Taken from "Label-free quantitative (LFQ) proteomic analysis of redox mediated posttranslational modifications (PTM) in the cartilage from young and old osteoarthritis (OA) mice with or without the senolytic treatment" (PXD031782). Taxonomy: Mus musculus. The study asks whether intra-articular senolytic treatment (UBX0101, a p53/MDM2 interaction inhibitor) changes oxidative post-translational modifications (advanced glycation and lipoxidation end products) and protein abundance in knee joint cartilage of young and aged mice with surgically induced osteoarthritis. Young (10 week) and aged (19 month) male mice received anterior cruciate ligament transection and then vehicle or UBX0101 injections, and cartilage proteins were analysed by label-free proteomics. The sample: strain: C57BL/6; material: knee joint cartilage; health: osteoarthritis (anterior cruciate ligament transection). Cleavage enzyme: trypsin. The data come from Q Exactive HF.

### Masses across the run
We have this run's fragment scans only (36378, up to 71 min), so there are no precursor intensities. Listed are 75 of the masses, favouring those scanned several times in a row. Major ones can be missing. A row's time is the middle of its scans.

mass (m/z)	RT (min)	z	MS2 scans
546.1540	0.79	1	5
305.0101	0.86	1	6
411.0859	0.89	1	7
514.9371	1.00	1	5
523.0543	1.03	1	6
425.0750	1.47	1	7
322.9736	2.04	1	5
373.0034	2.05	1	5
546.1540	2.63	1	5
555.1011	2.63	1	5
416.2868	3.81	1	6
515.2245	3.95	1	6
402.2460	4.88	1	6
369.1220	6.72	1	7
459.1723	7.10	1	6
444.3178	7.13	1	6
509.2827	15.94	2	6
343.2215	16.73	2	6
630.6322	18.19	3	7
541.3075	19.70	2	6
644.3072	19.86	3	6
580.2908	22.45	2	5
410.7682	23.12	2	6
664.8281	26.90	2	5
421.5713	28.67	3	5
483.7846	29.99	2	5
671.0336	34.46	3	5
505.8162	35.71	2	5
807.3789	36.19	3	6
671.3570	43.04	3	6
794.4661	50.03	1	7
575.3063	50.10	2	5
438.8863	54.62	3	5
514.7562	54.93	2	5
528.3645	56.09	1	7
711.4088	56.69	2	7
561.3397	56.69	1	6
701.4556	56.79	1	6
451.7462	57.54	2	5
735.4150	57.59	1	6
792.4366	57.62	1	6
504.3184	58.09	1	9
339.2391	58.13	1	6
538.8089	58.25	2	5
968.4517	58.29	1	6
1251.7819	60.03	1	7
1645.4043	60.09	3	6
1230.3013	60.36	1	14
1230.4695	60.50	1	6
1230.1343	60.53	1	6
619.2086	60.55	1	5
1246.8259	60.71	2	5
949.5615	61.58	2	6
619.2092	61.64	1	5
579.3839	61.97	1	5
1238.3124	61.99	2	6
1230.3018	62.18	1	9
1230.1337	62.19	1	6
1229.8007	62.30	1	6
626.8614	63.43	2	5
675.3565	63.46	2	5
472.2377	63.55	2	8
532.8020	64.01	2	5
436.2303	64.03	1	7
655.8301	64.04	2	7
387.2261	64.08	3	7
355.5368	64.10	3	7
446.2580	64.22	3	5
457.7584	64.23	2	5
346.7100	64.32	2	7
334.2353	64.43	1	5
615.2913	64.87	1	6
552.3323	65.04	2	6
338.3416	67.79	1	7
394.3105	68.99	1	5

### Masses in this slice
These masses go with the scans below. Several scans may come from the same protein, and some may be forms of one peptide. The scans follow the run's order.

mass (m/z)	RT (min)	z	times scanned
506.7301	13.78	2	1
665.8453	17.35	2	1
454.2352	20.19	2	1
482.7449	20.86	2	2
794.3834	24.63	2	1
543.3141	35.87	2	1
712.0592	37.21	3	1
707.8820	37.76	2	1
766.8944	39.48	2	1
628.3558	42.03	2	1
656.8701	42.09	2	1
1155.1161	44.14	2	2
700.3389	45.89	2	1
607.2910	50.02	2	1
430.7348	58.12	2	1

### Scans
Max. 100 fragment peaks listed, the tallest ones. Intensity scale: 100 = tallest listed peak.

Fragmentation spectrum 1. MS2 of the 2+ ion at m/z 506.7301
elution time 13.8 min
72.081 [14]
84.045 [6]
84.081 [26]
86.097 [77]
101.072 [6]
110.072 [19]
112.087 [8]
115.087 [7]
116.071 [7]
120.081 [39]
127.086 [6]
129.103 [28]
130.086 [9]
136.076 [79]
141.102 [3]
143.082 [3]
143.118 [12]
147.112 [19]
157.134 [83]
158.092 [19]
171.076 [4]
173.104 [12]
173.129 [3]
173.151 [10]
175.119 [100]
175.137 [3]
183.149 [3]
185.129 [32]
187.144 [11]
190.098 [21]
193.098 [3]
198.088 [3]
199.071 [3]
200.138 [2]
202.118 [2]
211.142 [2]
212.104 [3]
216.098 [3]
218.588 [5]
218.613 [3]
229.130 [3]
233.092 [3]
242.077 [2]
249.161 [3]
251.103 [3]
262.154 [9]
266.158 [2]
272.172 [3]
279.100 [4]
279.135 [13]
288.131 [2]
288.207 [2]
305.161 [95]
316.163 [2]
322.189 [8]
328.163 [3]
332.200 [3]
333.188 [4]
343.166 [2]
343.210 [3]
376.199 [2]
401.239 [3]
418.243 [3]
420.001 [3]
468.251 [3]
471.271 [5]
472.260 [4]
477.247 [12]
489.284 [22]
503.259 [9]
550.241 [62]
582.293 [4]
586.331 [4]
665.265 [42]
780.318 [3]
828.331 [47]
Proposed peptide: ALYDGC[Carbamidomethyl]ASR
Assignment confidence: very strong
Source protein: Collagen alpha-1(XI) chain (Col11a1, Q61245)
Fragment assignments: 86.10 is imm. L/I, 112.09 is imm. R-NH3, 136.08 is imm. Y, 157.13 is a2, 158.09 is y1-NH3, 175.12 is y1, 185.13 is b2, 251.10 is int(YD-CO), 262.15 is y2, 279.10 is int(YD), 316.16 is y3-NH3, 333.19 is y3, 550.24 is y5, 665.27 is y6, 828.33 is y7

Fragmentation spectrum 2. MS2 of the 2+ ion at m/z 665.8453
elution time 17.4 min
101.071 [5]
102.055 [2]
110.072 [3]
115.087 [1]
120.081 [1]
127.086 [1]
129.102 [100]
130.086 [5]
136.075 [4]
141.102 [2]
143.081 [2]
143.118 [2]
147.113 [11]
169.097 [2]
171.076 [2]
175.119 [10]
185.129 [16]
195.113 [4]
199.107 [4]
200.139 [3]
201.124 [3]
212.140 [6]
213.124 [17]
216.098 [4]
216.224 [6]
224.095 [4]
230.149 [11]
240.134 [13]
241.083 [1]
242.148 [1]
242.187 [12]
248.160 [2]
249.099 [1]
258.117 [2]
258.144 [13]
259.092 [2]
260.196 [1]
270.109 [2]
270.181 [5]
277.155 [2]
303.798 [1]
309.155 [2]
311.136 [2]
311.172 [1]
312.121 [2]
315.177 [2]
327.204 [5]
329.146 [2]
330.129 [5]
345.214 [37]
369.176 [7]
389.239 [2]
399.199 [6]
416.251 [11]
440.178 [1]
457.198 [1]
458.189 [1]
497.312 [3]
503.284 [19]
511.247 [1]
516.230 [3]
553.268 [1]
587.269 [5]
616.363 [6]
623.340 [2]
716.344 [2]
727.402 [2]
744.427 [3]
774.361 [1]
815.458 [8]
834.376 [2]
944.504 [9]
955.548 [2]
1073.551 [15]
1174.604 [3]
Proposed peptide: [Carbamidomethyl]-VTEEAQISAPTK
Assignment confidence: strong
Source protein: Collagen alpha-1(XI) chain (Col11a1, Q61245)
Fragment assignments: 101.07 is imm. Q, 102.06 is imm. E, 129.10 is a1, 130.09 is y1-NH3, 141.10 is int(AP-CO), 147.11 is y1, 169.10 is int(AP), 199.11 is int(PT), 201.12 is int(IS), 230.15 is a2, 240.13 is b2-H2O, 241.08 is int(EE-H2O), 242.15 is int(QI), 248.16 is y2, 258.14 is b2, 259.09 is int(EE), 311.14 is int(EAQ-H2O), 312.12 is int(EEA-H2O), 327.20 is y3-H2O, 329.15 is int(EAQ), 330.13 is int(EEA), 345.21 is y3, 369.18 is b3-H2O, 416.25 is y4, 458.19 is int(EEAQ), 503.28 is y5, 516.23 is b4, 587.27 is b5, 616.36 is y6, 727.40 is y7-NH3, 744.43 is y7, 815.46 is y8, 944.50 is y9, 1073.55 is y10, 1174.60 is y11

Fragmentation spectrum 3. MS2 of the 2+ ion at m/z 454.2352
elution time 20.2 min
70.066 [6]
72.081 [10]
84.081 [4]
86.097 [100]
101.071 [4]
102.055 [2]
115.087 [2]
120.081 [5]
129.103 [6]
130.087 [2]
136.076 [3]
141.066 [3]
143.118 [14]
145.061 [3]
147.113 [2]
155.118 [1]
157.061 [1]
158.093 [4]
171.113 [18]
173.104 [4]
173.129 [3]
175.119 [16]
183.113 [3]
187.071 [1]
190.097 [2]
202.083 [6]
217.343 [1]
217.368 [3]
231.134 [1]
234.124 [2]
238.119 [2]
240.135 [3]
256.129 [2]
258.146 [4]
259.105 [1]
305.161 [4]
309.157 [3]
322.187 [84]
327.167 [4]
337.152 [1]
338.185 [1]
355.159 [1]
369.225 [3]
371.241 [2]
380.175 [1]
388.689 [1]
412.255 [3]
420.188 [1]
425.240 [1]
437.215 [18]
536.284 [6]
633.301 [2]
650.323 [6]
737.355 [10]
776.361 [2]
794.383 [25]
Proposed peptide: LGSNVDFR
Assignment confidence: very strong
Source protein: Collagen alpha-1(IX) chain (Col9a1, Q05722)
Fragment assignments: 72.08 is imm. V, 86.10 is imm. L/I, 120.08 is imm. F, 143.12 is a2, 145.06 is int(GS), 158.09 is y1-NH3, 171.11 is b2, 175.12 is y1, 202.08 is int(SN), 240.14 is b3-H2O, 258.15 is b3, 259.11 is int(GSN), 305.16 is y2-NH3, 322.19 is y2, 355.16 is b4-NH3, 388.69 is y7-H2O²⁺, 420.19 is y3-NH3, 437.22 is y3, 536.28 is y4, 633.30 is y5-NH3, 650.32 is y5, 737.36 is y6, 776.36 is y7-H2O, 794.38 is y7

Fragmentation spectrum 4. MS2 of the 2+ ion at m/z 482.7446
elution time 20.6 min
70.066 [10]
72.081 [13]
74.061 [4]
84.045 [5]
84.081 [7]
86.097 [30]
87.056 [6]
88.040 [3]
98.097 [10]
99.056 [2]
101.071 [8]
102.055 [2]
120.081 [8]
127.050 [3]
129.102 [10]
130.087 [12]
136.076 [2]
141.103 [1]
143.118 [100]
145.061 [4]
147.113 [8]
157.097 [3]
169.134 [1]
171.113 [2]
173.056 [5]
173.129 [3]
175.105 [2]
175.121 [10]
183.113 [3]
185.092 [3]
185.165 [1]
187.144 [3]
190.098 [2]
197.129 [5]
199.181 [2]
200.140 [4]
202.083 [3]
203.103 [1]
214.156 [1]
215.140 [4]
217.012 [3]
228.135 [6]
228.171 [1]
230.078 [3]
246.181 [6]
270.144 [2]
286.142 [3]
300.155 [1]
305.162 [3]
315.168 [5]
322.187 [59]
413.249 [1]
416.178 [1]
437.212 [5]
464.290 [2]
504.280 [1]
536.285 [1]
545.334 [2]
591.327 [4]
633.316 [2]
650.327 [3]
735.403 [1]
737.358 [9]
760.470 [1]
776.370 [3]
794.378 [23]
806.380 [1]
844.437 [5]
Compared with scan 3, this peptide measures about 57.02 Da heavier. The peaks in common include that scan's y1, y2, y3, y4, y5, y6 and y7. Moved by the same mass: scan 3's b2 to 228.14, b3 to 315.17.
Proposed peptide: [Carbamidomethyl]-LGSNVDFR
Assignment confidence: strong
Source protein: Collagen alpha-1(IX) chain (Col9a1, Q05722)
Fragment assignments: 72.08 is imm. V, 86.10 is imm. L/I, 87.06 is imm. N, 88.04 is imm. D, 120.08 is imm. F, 127.05 is int(GS-H2O), 143.12 is a1, 145.06 is int(GS), 171.11 is b1, 175.12 is y1, 200.14 is a2, 202.08 is int(SN), 228.14 is b2, 305.16 is y2-NH3, 315.17 is b3, 322.19 is y2, 416.18 is int(SNVD), 437.21 is y3, 536.29 is y4, 650.33 is y5, 737.36 is y6, 776.37 is y7-H2O, 794.38 is y7

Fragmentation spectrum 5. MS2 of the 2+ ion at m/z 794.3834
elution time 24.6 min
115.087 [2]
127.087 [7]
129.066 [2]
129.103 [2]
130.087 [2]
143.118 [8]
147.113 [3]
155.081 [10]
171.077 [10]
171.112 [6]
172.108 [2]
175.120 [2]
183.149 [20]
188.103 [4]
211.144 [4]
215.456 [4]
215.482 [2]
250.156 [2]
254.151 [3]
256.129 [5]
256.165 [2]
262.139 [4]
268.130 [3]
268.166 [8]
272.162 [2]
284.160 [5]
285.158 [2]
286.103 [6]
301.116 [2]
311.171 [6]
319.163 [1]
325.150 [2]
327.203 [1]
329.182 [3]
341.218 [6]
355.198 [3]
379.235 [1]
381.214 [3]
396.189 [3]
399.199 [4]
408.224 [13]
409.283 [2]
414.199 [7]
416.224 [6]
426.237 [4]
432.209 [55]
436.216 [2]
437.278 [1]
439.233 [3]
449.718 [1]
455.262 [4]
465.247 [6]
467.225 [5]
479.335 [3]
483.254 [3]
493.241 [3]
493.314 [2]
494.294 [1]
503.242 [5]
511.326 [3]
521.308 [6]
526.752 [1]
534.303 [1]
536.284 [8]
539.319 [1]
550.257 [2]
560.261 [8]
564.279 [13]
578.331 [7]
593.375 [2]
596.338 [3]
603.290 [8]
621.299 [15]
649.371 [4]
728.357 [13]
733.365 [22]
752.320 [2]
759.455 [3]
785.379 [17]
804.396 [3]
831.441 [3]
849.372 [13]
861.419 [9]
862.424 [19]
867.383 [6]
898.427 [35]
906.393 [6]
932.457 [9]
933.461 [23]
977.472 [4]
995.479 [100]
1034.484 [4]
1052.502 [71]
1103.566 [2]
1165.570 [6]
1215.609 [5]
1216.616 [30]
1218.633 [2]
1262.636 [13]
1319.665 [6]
Proposed peptide: unidentified

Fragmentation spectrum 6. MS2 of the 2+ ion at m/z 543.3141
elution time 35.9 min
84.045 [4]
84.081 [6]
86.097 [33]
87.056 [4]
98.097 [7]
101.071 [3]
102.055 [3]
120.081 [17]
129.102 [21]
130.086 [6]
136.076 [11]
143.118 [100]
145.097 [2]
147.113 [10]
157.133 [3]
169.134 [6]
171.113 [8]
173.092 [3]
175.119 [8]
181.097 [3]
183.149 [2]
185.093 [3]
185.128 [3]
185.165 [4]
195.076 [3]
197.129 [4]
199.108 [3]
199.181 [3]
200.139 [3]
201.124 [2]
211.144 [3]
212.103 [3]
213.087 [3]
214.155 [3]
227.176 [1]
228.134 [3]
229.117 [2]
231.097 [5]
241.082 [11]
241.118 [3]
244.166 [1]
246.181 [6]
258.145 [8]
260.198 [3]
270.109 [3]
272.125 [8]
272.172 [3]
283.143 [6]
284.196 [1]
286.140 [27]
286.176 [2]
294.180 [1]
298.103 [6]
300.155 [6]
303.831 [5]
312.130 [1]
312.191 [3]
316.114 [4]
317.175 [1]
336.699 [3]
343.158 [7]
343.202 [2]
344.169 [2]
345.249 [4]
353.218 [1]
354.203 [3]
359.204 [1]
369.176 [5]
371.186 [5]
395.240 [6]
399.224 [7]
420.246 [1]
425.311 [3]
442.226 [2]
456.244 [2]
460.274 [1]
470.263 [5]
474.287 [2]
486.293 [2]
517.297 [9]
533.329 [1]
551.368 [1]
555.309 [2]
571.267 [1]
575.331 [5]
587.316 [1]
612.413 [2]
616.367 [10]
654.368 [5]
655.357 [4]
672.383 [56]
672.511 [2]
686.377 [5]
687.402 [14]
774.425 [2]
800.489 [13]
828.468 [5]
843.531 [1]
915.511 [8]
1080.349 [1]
Proposed peptide: [Carbamidomethyl]-IDLAVGDVVK
Assignment confidence: strong
Source protein: Fermitin family homolog 3 (Fermt3, Q8K1B8)
Fragment assignments: 84.08 is imm. K-NH3, 86.10 is imm. L/I, 129.10 is y1-H2O, 130.09 is y1-NH3, 143.12 is a1, 147.11 is y1, 157.13 is int(LA-CO), 171.11 is b1, 185.13 is int(LA), 201.12 is int(DL-CO), 228.13 is int(AVG), 229.12 is int(DL), 246.18 is y2, 258.15 is a2, 272.13 is int(VGD), 284.20 is int(LAV), 286.14 is b2, 300.16 is int(DLA), 345.25 is y3, 399.22 is b3, 460.27 is y4, 470.26 is b4, 517.30 is y5, 616.37 is y6, 687.40 is y7, 800.49 is y8, 915.51 is y9

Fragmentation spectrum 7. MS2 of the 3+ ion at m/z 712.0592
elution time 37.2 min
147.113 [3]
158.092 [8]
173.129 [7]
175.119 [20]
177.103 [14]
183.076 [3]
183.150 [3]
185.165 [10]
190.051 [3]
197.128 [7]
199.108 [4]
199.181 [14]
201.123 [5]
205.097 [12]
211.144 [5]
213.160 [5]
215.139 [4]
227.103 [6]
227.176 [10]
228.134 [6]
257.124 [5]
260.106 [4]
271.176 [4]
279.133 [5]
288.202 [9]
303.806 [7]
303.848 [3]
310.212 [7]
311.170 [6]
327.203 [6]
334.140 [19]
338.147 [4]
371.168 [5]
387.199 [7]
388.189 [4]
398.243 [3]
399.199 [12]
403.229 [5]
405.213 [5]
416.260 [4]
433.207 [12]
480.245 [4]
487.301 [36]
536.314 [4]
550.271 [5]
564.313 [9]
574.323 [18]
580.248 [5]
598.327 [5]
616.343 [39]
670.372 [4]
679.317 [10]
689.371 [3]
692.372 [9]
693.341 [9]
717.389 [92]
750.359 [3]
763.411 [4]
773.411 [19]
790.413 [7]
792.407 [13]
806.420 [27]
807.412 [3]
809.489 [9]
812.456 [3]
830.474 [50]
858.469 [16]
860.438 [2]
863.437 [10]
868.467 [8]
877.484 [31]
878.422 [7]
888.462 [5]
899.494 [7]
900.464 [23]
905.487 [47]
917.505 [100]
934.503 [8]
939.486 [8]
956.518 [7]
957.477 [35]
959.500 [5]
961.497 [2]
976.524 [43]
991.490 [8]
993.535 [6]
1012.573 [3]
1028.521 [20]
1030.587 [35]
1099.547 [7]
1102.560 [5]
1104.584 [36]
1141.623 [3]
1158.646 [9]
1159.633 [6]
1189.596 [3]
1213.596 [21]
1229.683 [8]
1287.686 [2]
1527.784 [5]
Proposed peptide: ILEAHQNVAQLSLTEAQLR
Assignment confidence: very strong
Source protein: Fermitin family homolog 3 (Fermt3, Q8K1B8)
Fragment assignments: 158.09 is y1-NH3, 173.13 is int(LS-CO), 175.12 is y1, 197.13 is int(LT-H2O), 199.18 is a2, 201.12 is int(LS), 215.14 is int(LT), 227.18 is b2, 271.18 is y2-NH3, 288.20 is y2, 338.15 is int(EAH), 416.26 is y3, 480.25 is b9-NH3²⁺, 487.30 is y4, 564.31 is b5, 598.33 is y5-H2O, 616.34 is y5, 692.37 is b6, 717.39 is y6, 806.42 is b7, 812.46 is y7-H2O, 830.47 is y7, 877.48 is a8, 888.46 is b8-NH3, 899.49 is y8-H2O, 900.46 is y8-NH3, 905.49 is b8, 917.51 is y8, 959.50 is b9-NH3, 976.52 is b9, 1012.57 is y9-H2O, 1030.59 is y9, 1104.58 is b10, 1141.62 is y10-NH3, 1158.65 is y10, 1229.68 is y11, 1287.69 is b12-NH3

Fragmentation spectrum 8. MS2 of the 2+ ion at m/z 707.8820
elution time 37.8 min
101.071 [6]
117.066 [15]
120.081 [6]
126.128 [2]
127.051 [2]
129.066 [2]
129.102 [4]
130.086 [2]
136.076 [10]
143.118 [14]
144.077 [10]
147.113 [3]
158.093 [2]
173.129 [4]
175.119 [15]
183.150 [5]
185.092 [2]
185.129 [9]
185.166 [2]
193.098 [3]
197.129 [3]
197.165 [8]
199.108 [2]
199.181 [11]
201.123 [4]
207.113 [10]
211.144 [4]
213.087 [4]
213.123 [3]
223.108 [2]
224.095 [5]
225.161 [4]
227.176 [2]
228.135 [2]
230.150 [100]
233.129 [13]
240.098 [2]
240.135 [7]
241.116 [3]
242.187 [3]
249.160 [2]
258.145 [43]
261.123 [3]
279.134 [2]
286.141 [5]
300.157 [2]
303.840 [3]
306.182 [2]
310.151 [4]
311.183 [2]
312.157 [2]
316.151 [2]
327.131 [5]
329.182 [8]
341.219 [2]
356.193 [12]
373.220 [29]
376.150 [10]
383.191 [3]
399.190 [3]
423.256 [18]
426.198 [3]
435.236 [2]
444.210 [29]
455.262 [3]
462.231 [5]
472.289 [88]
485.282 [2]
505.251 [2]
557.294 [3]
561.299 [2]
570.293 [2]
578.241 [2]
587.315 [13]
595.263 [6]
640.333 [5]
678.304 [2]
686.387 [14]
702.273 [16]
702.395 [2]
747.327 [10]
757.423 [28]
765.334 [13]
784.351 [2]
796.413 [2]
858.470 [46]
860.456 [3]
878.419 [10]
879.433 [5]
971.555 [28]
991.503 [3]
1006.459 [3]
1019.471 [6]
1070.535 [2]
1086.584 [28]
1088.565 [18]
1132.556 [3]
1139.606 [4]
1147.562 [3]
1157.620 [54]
Proposed peptide: [Carbamidomethyl]-SLADLTAVDVPTR
Assignment confidence: weak
Source protein: NADH dehydrogenase [ubiquinone] iron-sulfur protein 3, mitochondrial (Ndufs3, Q9DCT2), if the peptide is right
Fragment assignments: 117.07 is a1, 158.09 is y1-NH3, 175.12 is y1, 185.13 is int(LA), 197.13 is int(VP), 199.11 is int(PT), 230.15 is a2, 240.14 is b2-H2O, 258.15 is b2, 286.14 is int(AVD), 300.16 is int(LAD), 312.16 is int(DVP), 329.18 is b3, 356.19 is y3-NH3, 373.22 is y3, 426.20 is b4-H2O, 444.21 is b4, 455.26 is y4-NH3, 472.29 is y4, 557.29 is b5, 570.29 is y5-NH3, 587.32 is y5, 640.33 is b6-H2O, 686.39 is y6, 757.42 is y7, 858.47 is y8, 971.56 is y9, 1086.58 is y10, 1139.61 is b11, 1157.62 is y11

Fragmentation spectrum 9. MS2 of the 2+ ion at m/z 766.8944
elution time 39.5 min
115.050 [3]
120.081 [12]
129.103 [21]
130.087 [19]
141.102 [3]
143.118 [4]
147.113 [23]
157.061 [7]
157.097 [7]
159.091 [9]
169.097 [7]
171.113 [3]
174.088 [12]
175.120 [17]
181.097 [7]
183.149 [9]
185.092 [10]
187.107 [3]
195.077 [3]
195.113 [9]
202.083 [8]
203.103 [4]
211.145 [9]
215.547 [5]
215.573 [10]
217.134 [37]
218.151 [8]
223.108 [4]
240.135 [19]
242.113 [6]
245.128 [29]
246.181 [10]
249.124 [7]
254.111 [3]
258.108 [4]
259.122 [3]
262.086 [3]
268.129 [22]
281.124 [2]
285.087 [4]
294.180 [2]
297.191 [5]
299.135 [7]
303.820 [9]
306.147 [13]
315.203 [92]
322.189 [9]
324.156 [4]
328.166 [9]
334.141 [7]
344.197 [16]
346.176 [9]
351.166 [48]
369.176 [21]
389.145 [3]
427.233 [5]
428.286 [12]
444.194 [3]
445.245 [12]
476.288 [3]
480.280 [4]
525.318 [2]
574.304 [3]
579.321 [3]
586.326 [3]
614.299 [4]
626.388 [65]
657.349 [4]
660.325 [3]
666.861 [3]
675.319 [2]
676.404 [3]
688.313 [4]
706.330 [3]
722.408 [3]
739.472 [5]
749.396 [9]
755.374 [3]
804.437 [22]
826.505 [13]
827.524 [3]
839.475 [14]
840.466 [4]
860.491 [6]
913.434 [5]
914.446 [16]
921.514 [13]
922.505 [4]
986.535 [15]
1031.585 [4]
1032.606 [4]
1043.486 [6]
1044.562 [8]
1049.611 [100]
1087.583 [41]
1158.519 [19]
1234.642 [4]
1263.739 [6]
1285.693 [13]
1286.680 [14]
Proposed peptide: NSPFTC[Carbamidomethyl]SLPTLPAK
Assignment confidence: very strong
Source protein: Neutrophil cytosol factor 4 (Ncf4, P97369)
Fragment assignments: 120.08 is imm. F, 129.10 is y1-H2O, 130.09 is y1-NH3, 147.11 is y1, 174.09 is a2, 202.08 is b2, 218.15 is y2, 281.12 is b3-H2O, 297.19 is y3-H2O, 299.14 is b3, 315.20 is y3, 328.17 is int(PFT-H2O), 346.18 is int(PFT), 428.29 is y4, 480.28 is int(PTLPA), 626.39 is y6, 657.35 is y12-H2O²⁺, 739.47 is y7, 826.51 is y8, 986.54 is y9, 1087.58 is y10, 1234.64 is y11

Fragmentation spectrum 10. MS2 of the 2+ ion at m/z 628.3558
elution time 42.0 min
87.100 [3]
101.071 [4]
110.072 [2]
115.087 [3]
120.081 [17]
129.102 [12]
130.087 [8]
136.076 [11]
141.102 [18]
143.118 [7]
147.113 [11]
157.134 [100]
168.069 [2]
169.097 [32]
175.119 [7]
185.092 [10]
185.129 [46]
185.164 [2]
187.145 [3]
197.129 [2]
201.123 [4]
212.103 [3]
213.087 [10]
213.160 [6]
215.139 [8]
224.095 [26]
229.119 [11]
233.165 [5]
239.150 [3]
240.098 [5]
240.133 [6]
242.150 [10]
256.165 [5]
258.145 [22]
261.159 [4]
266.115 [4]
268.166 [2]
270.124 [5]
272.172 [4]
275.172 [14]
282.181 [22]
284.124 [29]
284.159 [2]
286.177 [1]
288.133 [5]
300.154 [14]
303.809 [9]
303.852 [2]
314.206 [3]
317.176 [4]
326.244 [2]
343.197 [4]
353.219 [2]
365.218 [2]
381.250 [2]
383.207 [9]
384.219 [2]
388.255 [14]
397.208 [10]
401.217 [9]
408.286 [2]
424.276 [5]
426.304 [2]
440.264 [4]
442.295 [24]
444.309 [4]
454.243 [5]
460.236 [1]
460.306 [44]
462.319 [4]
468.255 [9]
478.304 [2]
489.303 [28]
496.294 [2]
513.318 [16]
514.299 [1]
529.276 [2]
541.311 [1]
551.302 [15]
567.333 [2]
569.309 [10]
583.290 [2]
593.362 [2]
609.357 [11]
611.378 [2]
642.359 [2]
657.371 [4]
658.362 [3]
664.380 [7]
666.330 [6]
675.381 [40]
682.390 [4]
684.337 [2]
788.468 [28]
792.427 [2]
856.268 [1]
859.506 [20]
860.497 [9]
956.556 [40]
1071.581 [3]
Proposed peptide: ALDPALWTIQK
Assignment confidence: very strong
Source protein: Amine oxidase [copper-containing] 3 (Aoc3, O70423)
Fragment assignments: 101.07 is imm. Q, 129.10 is y1-H2O, 130.09 is y1-NH3, 141.10 is int(PA-CO), 147.11 is y1, 157.13 is a2, 169.10 is int(PA), 185.09 is int(DP-CO), 185.13 is b2, 187.15 is int(TI-CO), 197.13 is int(TI-H2O), 201.12 is int(LD-CO), 213.09 is int(DP), 215.14 is int(TI), 229.12 is int(LD), 242.15 is int(IQ), 258.15 is y2-NH3, 270.12 is int(WT-H2O), 275.17 is y2, 282.18 is int(PAL), 284.12 is int(DPA), 288.13 is int(WT), 300.15 is b3, 343.20 is int(TIQ), 383.21 is int(LWT-H2O), 388.26 is y3, 397.21 is b4, 401.22 is int(LWT), 489.30 is y4, 514.30 is int(LWTI), 529.28 is int(WTIQ), 569.31 is int(PALWT), 657.37 is y5-H2O, 658.36 is y5-NH3, 675.38 is y5, 682.39 is int(PALWTI), 788.47 is y6, 859.51 is y7, 956.56 is y8, 1071.58 is y9

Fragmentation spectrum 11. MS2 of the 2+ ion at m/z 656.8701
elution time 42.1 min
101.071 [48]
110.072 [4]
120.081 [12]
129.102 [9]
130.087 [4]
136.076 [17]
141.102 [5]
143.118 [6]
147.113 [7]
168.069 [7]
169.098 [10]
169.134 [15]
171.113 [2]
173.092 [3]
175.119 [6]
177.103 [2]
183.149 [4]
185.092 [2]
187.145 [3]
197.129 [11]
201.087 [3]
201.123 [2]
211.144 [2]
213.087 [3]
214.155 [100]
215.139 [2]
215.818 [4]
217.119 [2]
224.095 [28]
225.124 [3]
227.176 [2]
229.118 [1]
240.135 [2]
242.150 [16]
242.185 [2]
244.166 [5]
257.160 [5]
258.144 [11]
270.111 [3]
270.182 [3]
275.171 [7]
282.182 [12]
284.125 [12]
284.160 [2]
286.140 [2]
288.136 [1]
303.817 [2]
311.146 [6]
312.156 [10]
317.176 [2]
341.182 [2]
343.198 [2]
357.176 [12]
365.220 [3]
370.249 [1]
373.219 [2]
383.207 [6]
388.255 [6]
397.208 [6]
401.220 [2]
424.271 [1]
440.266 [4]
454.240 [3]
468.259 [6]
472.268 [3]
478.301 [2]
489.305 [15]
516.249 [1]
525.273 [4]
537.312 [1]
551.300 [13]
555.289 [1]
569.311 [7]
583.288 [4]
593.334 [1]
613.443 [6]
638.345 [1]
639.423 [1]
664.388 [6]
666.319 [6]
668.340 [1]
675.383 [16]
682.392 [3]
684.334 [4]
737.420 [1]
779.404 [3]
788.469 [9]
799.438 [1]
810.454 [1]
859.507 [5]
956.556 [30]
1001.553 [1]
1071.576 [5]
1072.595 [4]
Relative to scan 10, this peptide measures about 57.03 Da heavier. Recurring here: that scan's y2, y3, y4, y5, y6, y7, y8 and y9. Shifted by that mass: scan 10's b2 to 242.15, b3 to 357.18.
Proposed peptide: [Carbamidomethyl]-ALDPALWTIQK
Assignment confidence: moderate
Source protein: Amine oxidase [copper-containing] 3 (Aoc3, O70423), if the peptide is right
Fragment assignments: 101.07 is a1, 129.10 is y1-H2O, 130.09 is y1-NH3, 141.10 is int(PA-CO), 147.11 is y1, 169.10 is int(PA), 185.09 is int(DP-CO), 187.15 is int(TI-CO), 197.13 is int(TI-H2O), 201.12 is int(LD-CO), 213.09 is int(DP), 214.16 is a2, 215.14 is int(TI), 229.12 is int(LD), 242.15 is b2, 257.16 is y2-H2O, 258.14 is y2-NH3, 275.17 is y2, 282.18 is int(PAL), 284.13 is int(DPA), 288.14 is int(WT), 343.20 is int(TIQ), 357.18 is b3, 383.21 is int(LWT-H2O), 388.26 is y3, 397.21 is int(LDPA), 401.22 is int(LWT), 468.26 is int(PALW), 489.31 is y4, 525.27 is b5, 569.31 is int(PALWT), 638.35 is b6, 675.38 is y5, 682.39 is int(PALWTI), 788.47 is y6, 859.51 is y7, 956.56 is y8, 1071.58 is y9

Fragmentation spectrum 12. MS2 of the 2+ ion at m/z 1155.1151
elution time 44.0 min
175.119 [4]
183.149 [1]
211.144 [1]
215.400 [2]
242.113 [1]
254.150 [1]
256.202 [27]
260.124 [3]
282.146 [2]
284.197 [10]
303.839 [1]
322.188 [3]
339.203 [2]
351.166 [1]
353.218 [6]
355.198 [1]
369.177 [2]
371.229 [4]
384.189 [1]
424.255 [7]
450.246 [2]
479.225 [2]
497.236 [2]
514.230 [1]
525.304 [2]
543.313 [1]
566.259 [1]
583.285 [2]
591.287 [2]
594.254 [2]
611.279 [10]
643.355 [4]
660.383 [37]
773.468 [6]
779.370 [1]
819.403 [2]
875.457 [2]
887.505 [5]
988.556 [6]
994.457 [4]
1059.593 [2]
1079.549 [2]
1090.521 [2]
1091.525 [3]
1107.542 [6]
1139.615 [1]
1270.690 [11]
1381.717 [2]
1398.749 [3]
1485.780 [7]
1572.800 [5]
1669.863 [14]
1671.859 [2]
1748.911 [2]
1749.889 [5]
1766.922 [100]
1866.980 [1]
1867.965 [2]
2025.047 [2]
Proposed peptide: [Carbamidomethyl]-LLSATPPSSQNPATNIPLQFR
Assignment confidence: moderate
Source protein: Neutrophilic granule protein (Ngp, O08692), if the peptide is right
Fragment assignments: 175.12 is y1, 183.15 is int(IP-CO), 211.14 is int(IP), 242.11 is int(SAT-H2O), 256.20 is a2, 260.12 is int(SAT), 282.15 is int(PPS), 284.20 is b2, 322.19 is y2, 339.20 is int(PLQ), 353.22 is b3-H2O, 369.18 is int(PPSS), 371.23 is b3, 384.19 is int(NPAT), 424.26 is b4-H2O, 450.25 is y3, 497.24 is int(PPSSQ), 525.30 is b5-H2O, 543.31 is b5, 611.28 is int(PPSSQN), 643.36 is y5-NH3, 660.38 is y5, 773.47 is y6, 875.46 is y16-NH3²⁺, 887.51 is y7, 988.56 is y8, 1059.59 is y9, 1139.62 is y10-NH3, 1270.69 is y11, 1381.72 is y12-NH3, 1398.75 is y12, 1485.78 is y13, 1572.80 is y14, 1669.86 is y15, 1748.91 is y16-H2O, 1749.89 is y16-NH3, 1766.92 is y16, 1867.97 is y17

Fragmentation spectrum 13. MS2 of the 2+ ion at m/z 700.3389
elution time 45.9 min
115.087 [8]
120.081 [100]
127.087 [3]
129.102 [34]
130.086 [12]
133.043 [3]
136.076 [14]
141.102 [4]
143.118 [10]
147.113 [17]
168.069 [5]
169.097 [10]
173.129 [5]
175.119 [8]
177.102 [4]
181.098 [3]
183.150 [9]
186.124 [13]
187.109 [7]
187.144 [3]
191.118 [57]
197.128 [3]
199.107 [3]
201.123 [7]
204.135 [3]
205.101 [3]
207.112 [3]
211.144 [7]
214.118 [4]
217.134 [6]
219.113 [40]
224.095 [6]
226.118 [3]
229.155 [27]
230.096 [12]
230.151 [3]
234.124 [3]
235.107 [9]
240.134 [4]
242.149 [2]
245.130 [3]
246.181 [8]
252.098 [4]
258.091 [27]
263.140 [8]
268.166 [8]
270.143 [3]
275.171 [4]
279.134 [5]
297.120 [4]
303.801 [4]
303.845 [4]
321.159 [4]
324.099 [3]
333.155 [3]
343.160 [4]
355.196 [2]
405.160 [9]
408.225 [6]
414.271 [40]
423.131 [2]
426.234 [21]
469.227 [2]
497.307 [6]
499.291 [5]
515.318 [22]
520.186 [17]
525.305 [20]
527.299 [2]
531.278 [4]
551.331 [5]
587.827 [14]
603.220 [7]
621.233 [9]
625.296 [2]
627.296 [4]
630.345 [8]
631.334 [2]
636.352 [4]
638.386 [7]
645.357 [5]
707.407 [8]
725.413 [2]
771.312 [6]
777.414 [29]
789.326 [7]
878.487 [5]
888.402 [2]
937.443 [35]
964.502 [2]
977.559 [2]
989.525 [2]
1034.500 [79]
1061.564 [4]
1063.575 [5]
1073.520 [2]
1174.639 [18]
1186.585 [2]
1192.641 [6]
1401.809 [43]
Proposed peptide: AFFPC[Carbamidomethyl]FDTPAVK
Assignment confidence: very strong
Source protein: Aminopeptidase B (Rnpep, Q8VCT3)
Fragment assignments: 120.08 is imm. F, 129.10 is y1-H2O, 130.09 is y1-NH3, 133.04 is imm. C(cam), 141.10 is int(PA-CO), 147.11 is y1, 169.10 is int(PA), 181.10 is int(TP-H2O), 191.12 is a2, 199.11 is int(TP), 217.13 is int(FP-CO), 219.11 is b2, 229.16 is y2-NH3, 230.10 is int(PC[Carbamidomethyl]-CO), 245.13 is int(FP), 246.18 is y2, 258.09 is int(PC[Carbamidomethyl]), 268.17 is int(PAV), 270.14 is int(TPA), 405.16 is int(FPC[Carbamidomethyl]), 414.27 is y4, 423.13 is int(C[Carbamidomethyl]FD), 469.23 is y8²⁺, 497.31 is y5-H2O, 515.32 is y5, 520.19 is int(PC[Carbamidomethyl]FD), 621.23 is int(PC[Carbamidomethyl]FDT), 630.35 is y6, 777.41 is y7, 937.44 is y8, 1034.50 is y9

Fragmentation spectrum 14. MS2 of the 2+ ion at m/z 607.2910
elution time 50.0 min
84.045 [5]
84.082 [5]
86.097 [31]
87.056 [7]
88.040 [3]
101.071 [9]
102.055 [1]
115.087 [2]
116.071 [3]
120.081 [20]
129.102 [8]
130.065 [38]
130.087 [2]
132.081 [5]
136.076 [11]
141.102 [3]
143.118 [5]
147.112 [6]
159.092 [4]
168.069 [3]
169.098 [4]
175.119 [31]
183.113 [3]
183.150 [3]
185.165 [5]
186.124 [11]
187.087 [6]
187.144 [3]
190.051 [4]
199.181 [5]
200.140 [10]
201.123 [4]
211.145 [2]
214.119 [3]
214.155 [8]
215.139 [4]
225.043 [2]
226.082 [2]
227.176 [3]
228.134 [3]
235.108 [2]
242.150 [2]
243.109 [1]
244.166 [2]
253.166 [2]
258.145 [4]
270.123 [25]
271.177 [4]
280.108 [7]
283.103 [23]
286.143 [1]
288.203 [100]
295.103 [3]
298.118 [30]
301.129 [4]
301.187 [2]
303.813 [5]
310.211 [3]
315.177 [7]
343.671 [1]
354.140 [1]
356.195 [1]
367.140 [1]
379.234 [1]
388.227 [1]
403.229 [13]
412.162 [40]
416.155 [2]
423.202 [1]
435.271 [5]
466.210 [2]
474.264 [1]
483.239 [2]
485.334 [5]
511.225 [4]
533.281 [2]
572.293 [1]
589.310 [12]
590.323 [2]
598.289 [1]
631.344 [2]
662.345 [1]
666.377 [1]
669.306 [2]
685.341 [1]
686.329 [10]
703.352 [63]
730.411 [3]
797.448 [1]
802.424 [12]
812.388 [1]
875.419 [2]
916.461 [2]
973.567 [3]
Proposed peptide: [Gln->pyro-Glu]-QWNVNWDIR
Assignment confidence: very strong
Source protein: Fermitin family homolog 3 (Fermt3, Q8K1B8)
Fragment assignments: 84.05 is a1, 86.10 is imm. L/I, 87.06 is imm. N, 88.04 is imm. D, 101.07 is imm. Q, 159.09 is imm. W, 175.12 is y1, 186.12 is int(NV-CO), 214.12 is int(NV), 270.12 is a2, 271.18 is y2-NH3, 280.11 is b2-H2O, 288.20 is y2, 298.12 is b2, 301.13 is int(WN), 403.23 is y3, 412.16 is b3, 416.16 is int(NWD), 589.31 is y4, 598.29 is p-H2O²⁺, 685.34 is y5-H2O, 686.33 is y5-NH3, 703.35 is y5, 802.42 is y6, 916.46 is y7

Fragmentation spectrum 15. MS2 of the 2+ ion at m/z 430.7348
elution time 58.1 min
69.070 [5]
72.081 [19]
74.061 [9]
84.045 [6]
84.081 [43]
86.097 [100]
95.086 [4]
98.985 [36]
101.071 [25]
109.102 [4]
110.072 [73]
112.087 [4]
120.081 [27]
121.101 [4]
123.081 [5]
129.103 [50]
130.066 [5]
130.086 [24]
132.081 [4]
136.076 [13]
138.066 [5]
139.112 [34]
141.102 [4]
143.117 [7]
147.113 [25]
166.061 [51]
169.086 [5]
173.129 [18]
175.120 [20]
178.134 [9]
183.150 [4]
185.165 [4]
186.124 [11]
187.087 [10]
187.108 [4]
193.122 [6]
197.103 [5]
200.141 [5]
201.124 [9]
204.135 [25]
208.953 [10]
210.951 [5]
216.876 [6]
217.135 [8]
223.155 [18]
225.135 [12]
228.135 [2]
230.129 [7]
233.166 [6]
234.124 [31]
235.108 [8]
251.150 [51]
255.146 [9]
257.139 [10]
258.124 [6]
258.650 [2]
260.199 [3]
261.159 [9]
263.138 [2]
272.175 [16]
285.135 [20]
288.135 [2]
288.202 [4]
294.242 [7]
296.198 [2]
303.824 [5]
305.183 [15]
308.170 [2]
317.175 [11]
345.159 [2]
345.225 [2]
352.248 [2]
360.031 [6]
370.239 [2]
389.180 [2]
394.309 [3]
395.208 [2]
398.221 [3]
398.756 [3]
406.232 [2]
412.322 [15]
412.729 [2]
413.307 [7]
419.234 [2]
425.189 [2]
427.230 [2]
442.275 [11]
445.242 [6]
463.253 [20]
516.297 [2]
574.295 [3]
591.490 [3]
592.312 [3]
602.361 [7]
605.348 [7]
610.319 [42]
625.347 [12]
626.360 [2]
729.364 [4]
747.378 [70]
Proposed peptide: IHFGTTGK
Assignment confidence: very strong
Source protein: Myosin-1 (Myh1, Q5SX40) (or a close relative)
Fragment assignments: 74.06 is imm. T, 84.08 is imm. K-NH3, 86.10 is imm. L/I, 110.07 is imm. H, 120.08 is imm. F, 129.10 is y1-H2O, 130.09 is y1-NH3, 147.11 is y1, 186.12 is y2-H2O, 187.11 is y2-NH3, 204.14 is y2, 223.16 is a2, 251.15 is b2, 257.14 is int(HF-CO), 285.14 is int(HF), 305.18 is y3, 398.22 is b3, 406.23 is y4, 445.24 is y5-H2O, 463.25 is y5, 592.31 is y6-H2O, 610.32 is y6, 729.36 is y7-H2O, 747.38 is y7

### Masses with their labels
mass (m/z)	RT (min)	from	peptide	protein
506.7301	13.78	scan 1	ALYDGC[Carbamidomethyl]ASR	Col11a1
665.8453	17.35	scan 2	[Carbamidomethyl]-VTEEAQISAPTK	Col11a1
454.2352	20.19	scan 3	LGSNVDFR	Col9a1
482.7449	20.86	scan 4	[Carbamidomethyl]-LGSNVDFR	Col9a1
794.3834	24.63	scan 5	unassigned	-
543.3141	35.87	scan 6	[Carbamidomethyl]-IDLAVGDVVK	Fermt3
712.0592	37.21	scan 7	ILEAHQNVAQLSLTEAQLR	Fermt3
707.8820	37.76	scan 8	[Carbamidomethyl]-SLADLTAVDVPTR (uncertain)	Ndufs3, if the peptide is right
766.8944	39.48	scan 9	NSPFTC[Carbamidomethyl]SLPTLPAK	Ncf4
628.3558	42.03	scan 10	ALDPALWTIQK	Aoc3
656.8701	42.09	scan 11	[Carbamidomethyl]-ALDPALWTIQK (uncertain)	Aoc3, if the peptide is right
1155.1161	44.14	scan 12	[Carbamidomethyl]-LLSATPPSSQNPATNIPLQFR (uncertain)	Ngp, if the peptide is right
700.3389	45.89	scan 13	AFFPC[Carbamidomethyl]FDTPAVK	Rnpep
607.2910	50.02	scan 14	[Gln->pyro-Glu]-QWNVNWDIR	Fermt3
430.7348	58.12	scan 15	IHFGTTGK	Myh1 (or a close relative)

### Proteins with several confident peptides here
- Scans 1 and 2: 2 peptides of Collagen alpha-1(XI) chain (Col11a1, Q61245). These scans cover residues 75-86 and 1750-1758 of its 1804 residues.
- Scans 6, 7 and 14: 3 peptides of Fermitin family homolog 3 (Fermt3, Q8K1B8). These scans cover residues 522-540, 579-588 and 597-605 of its 665 residues.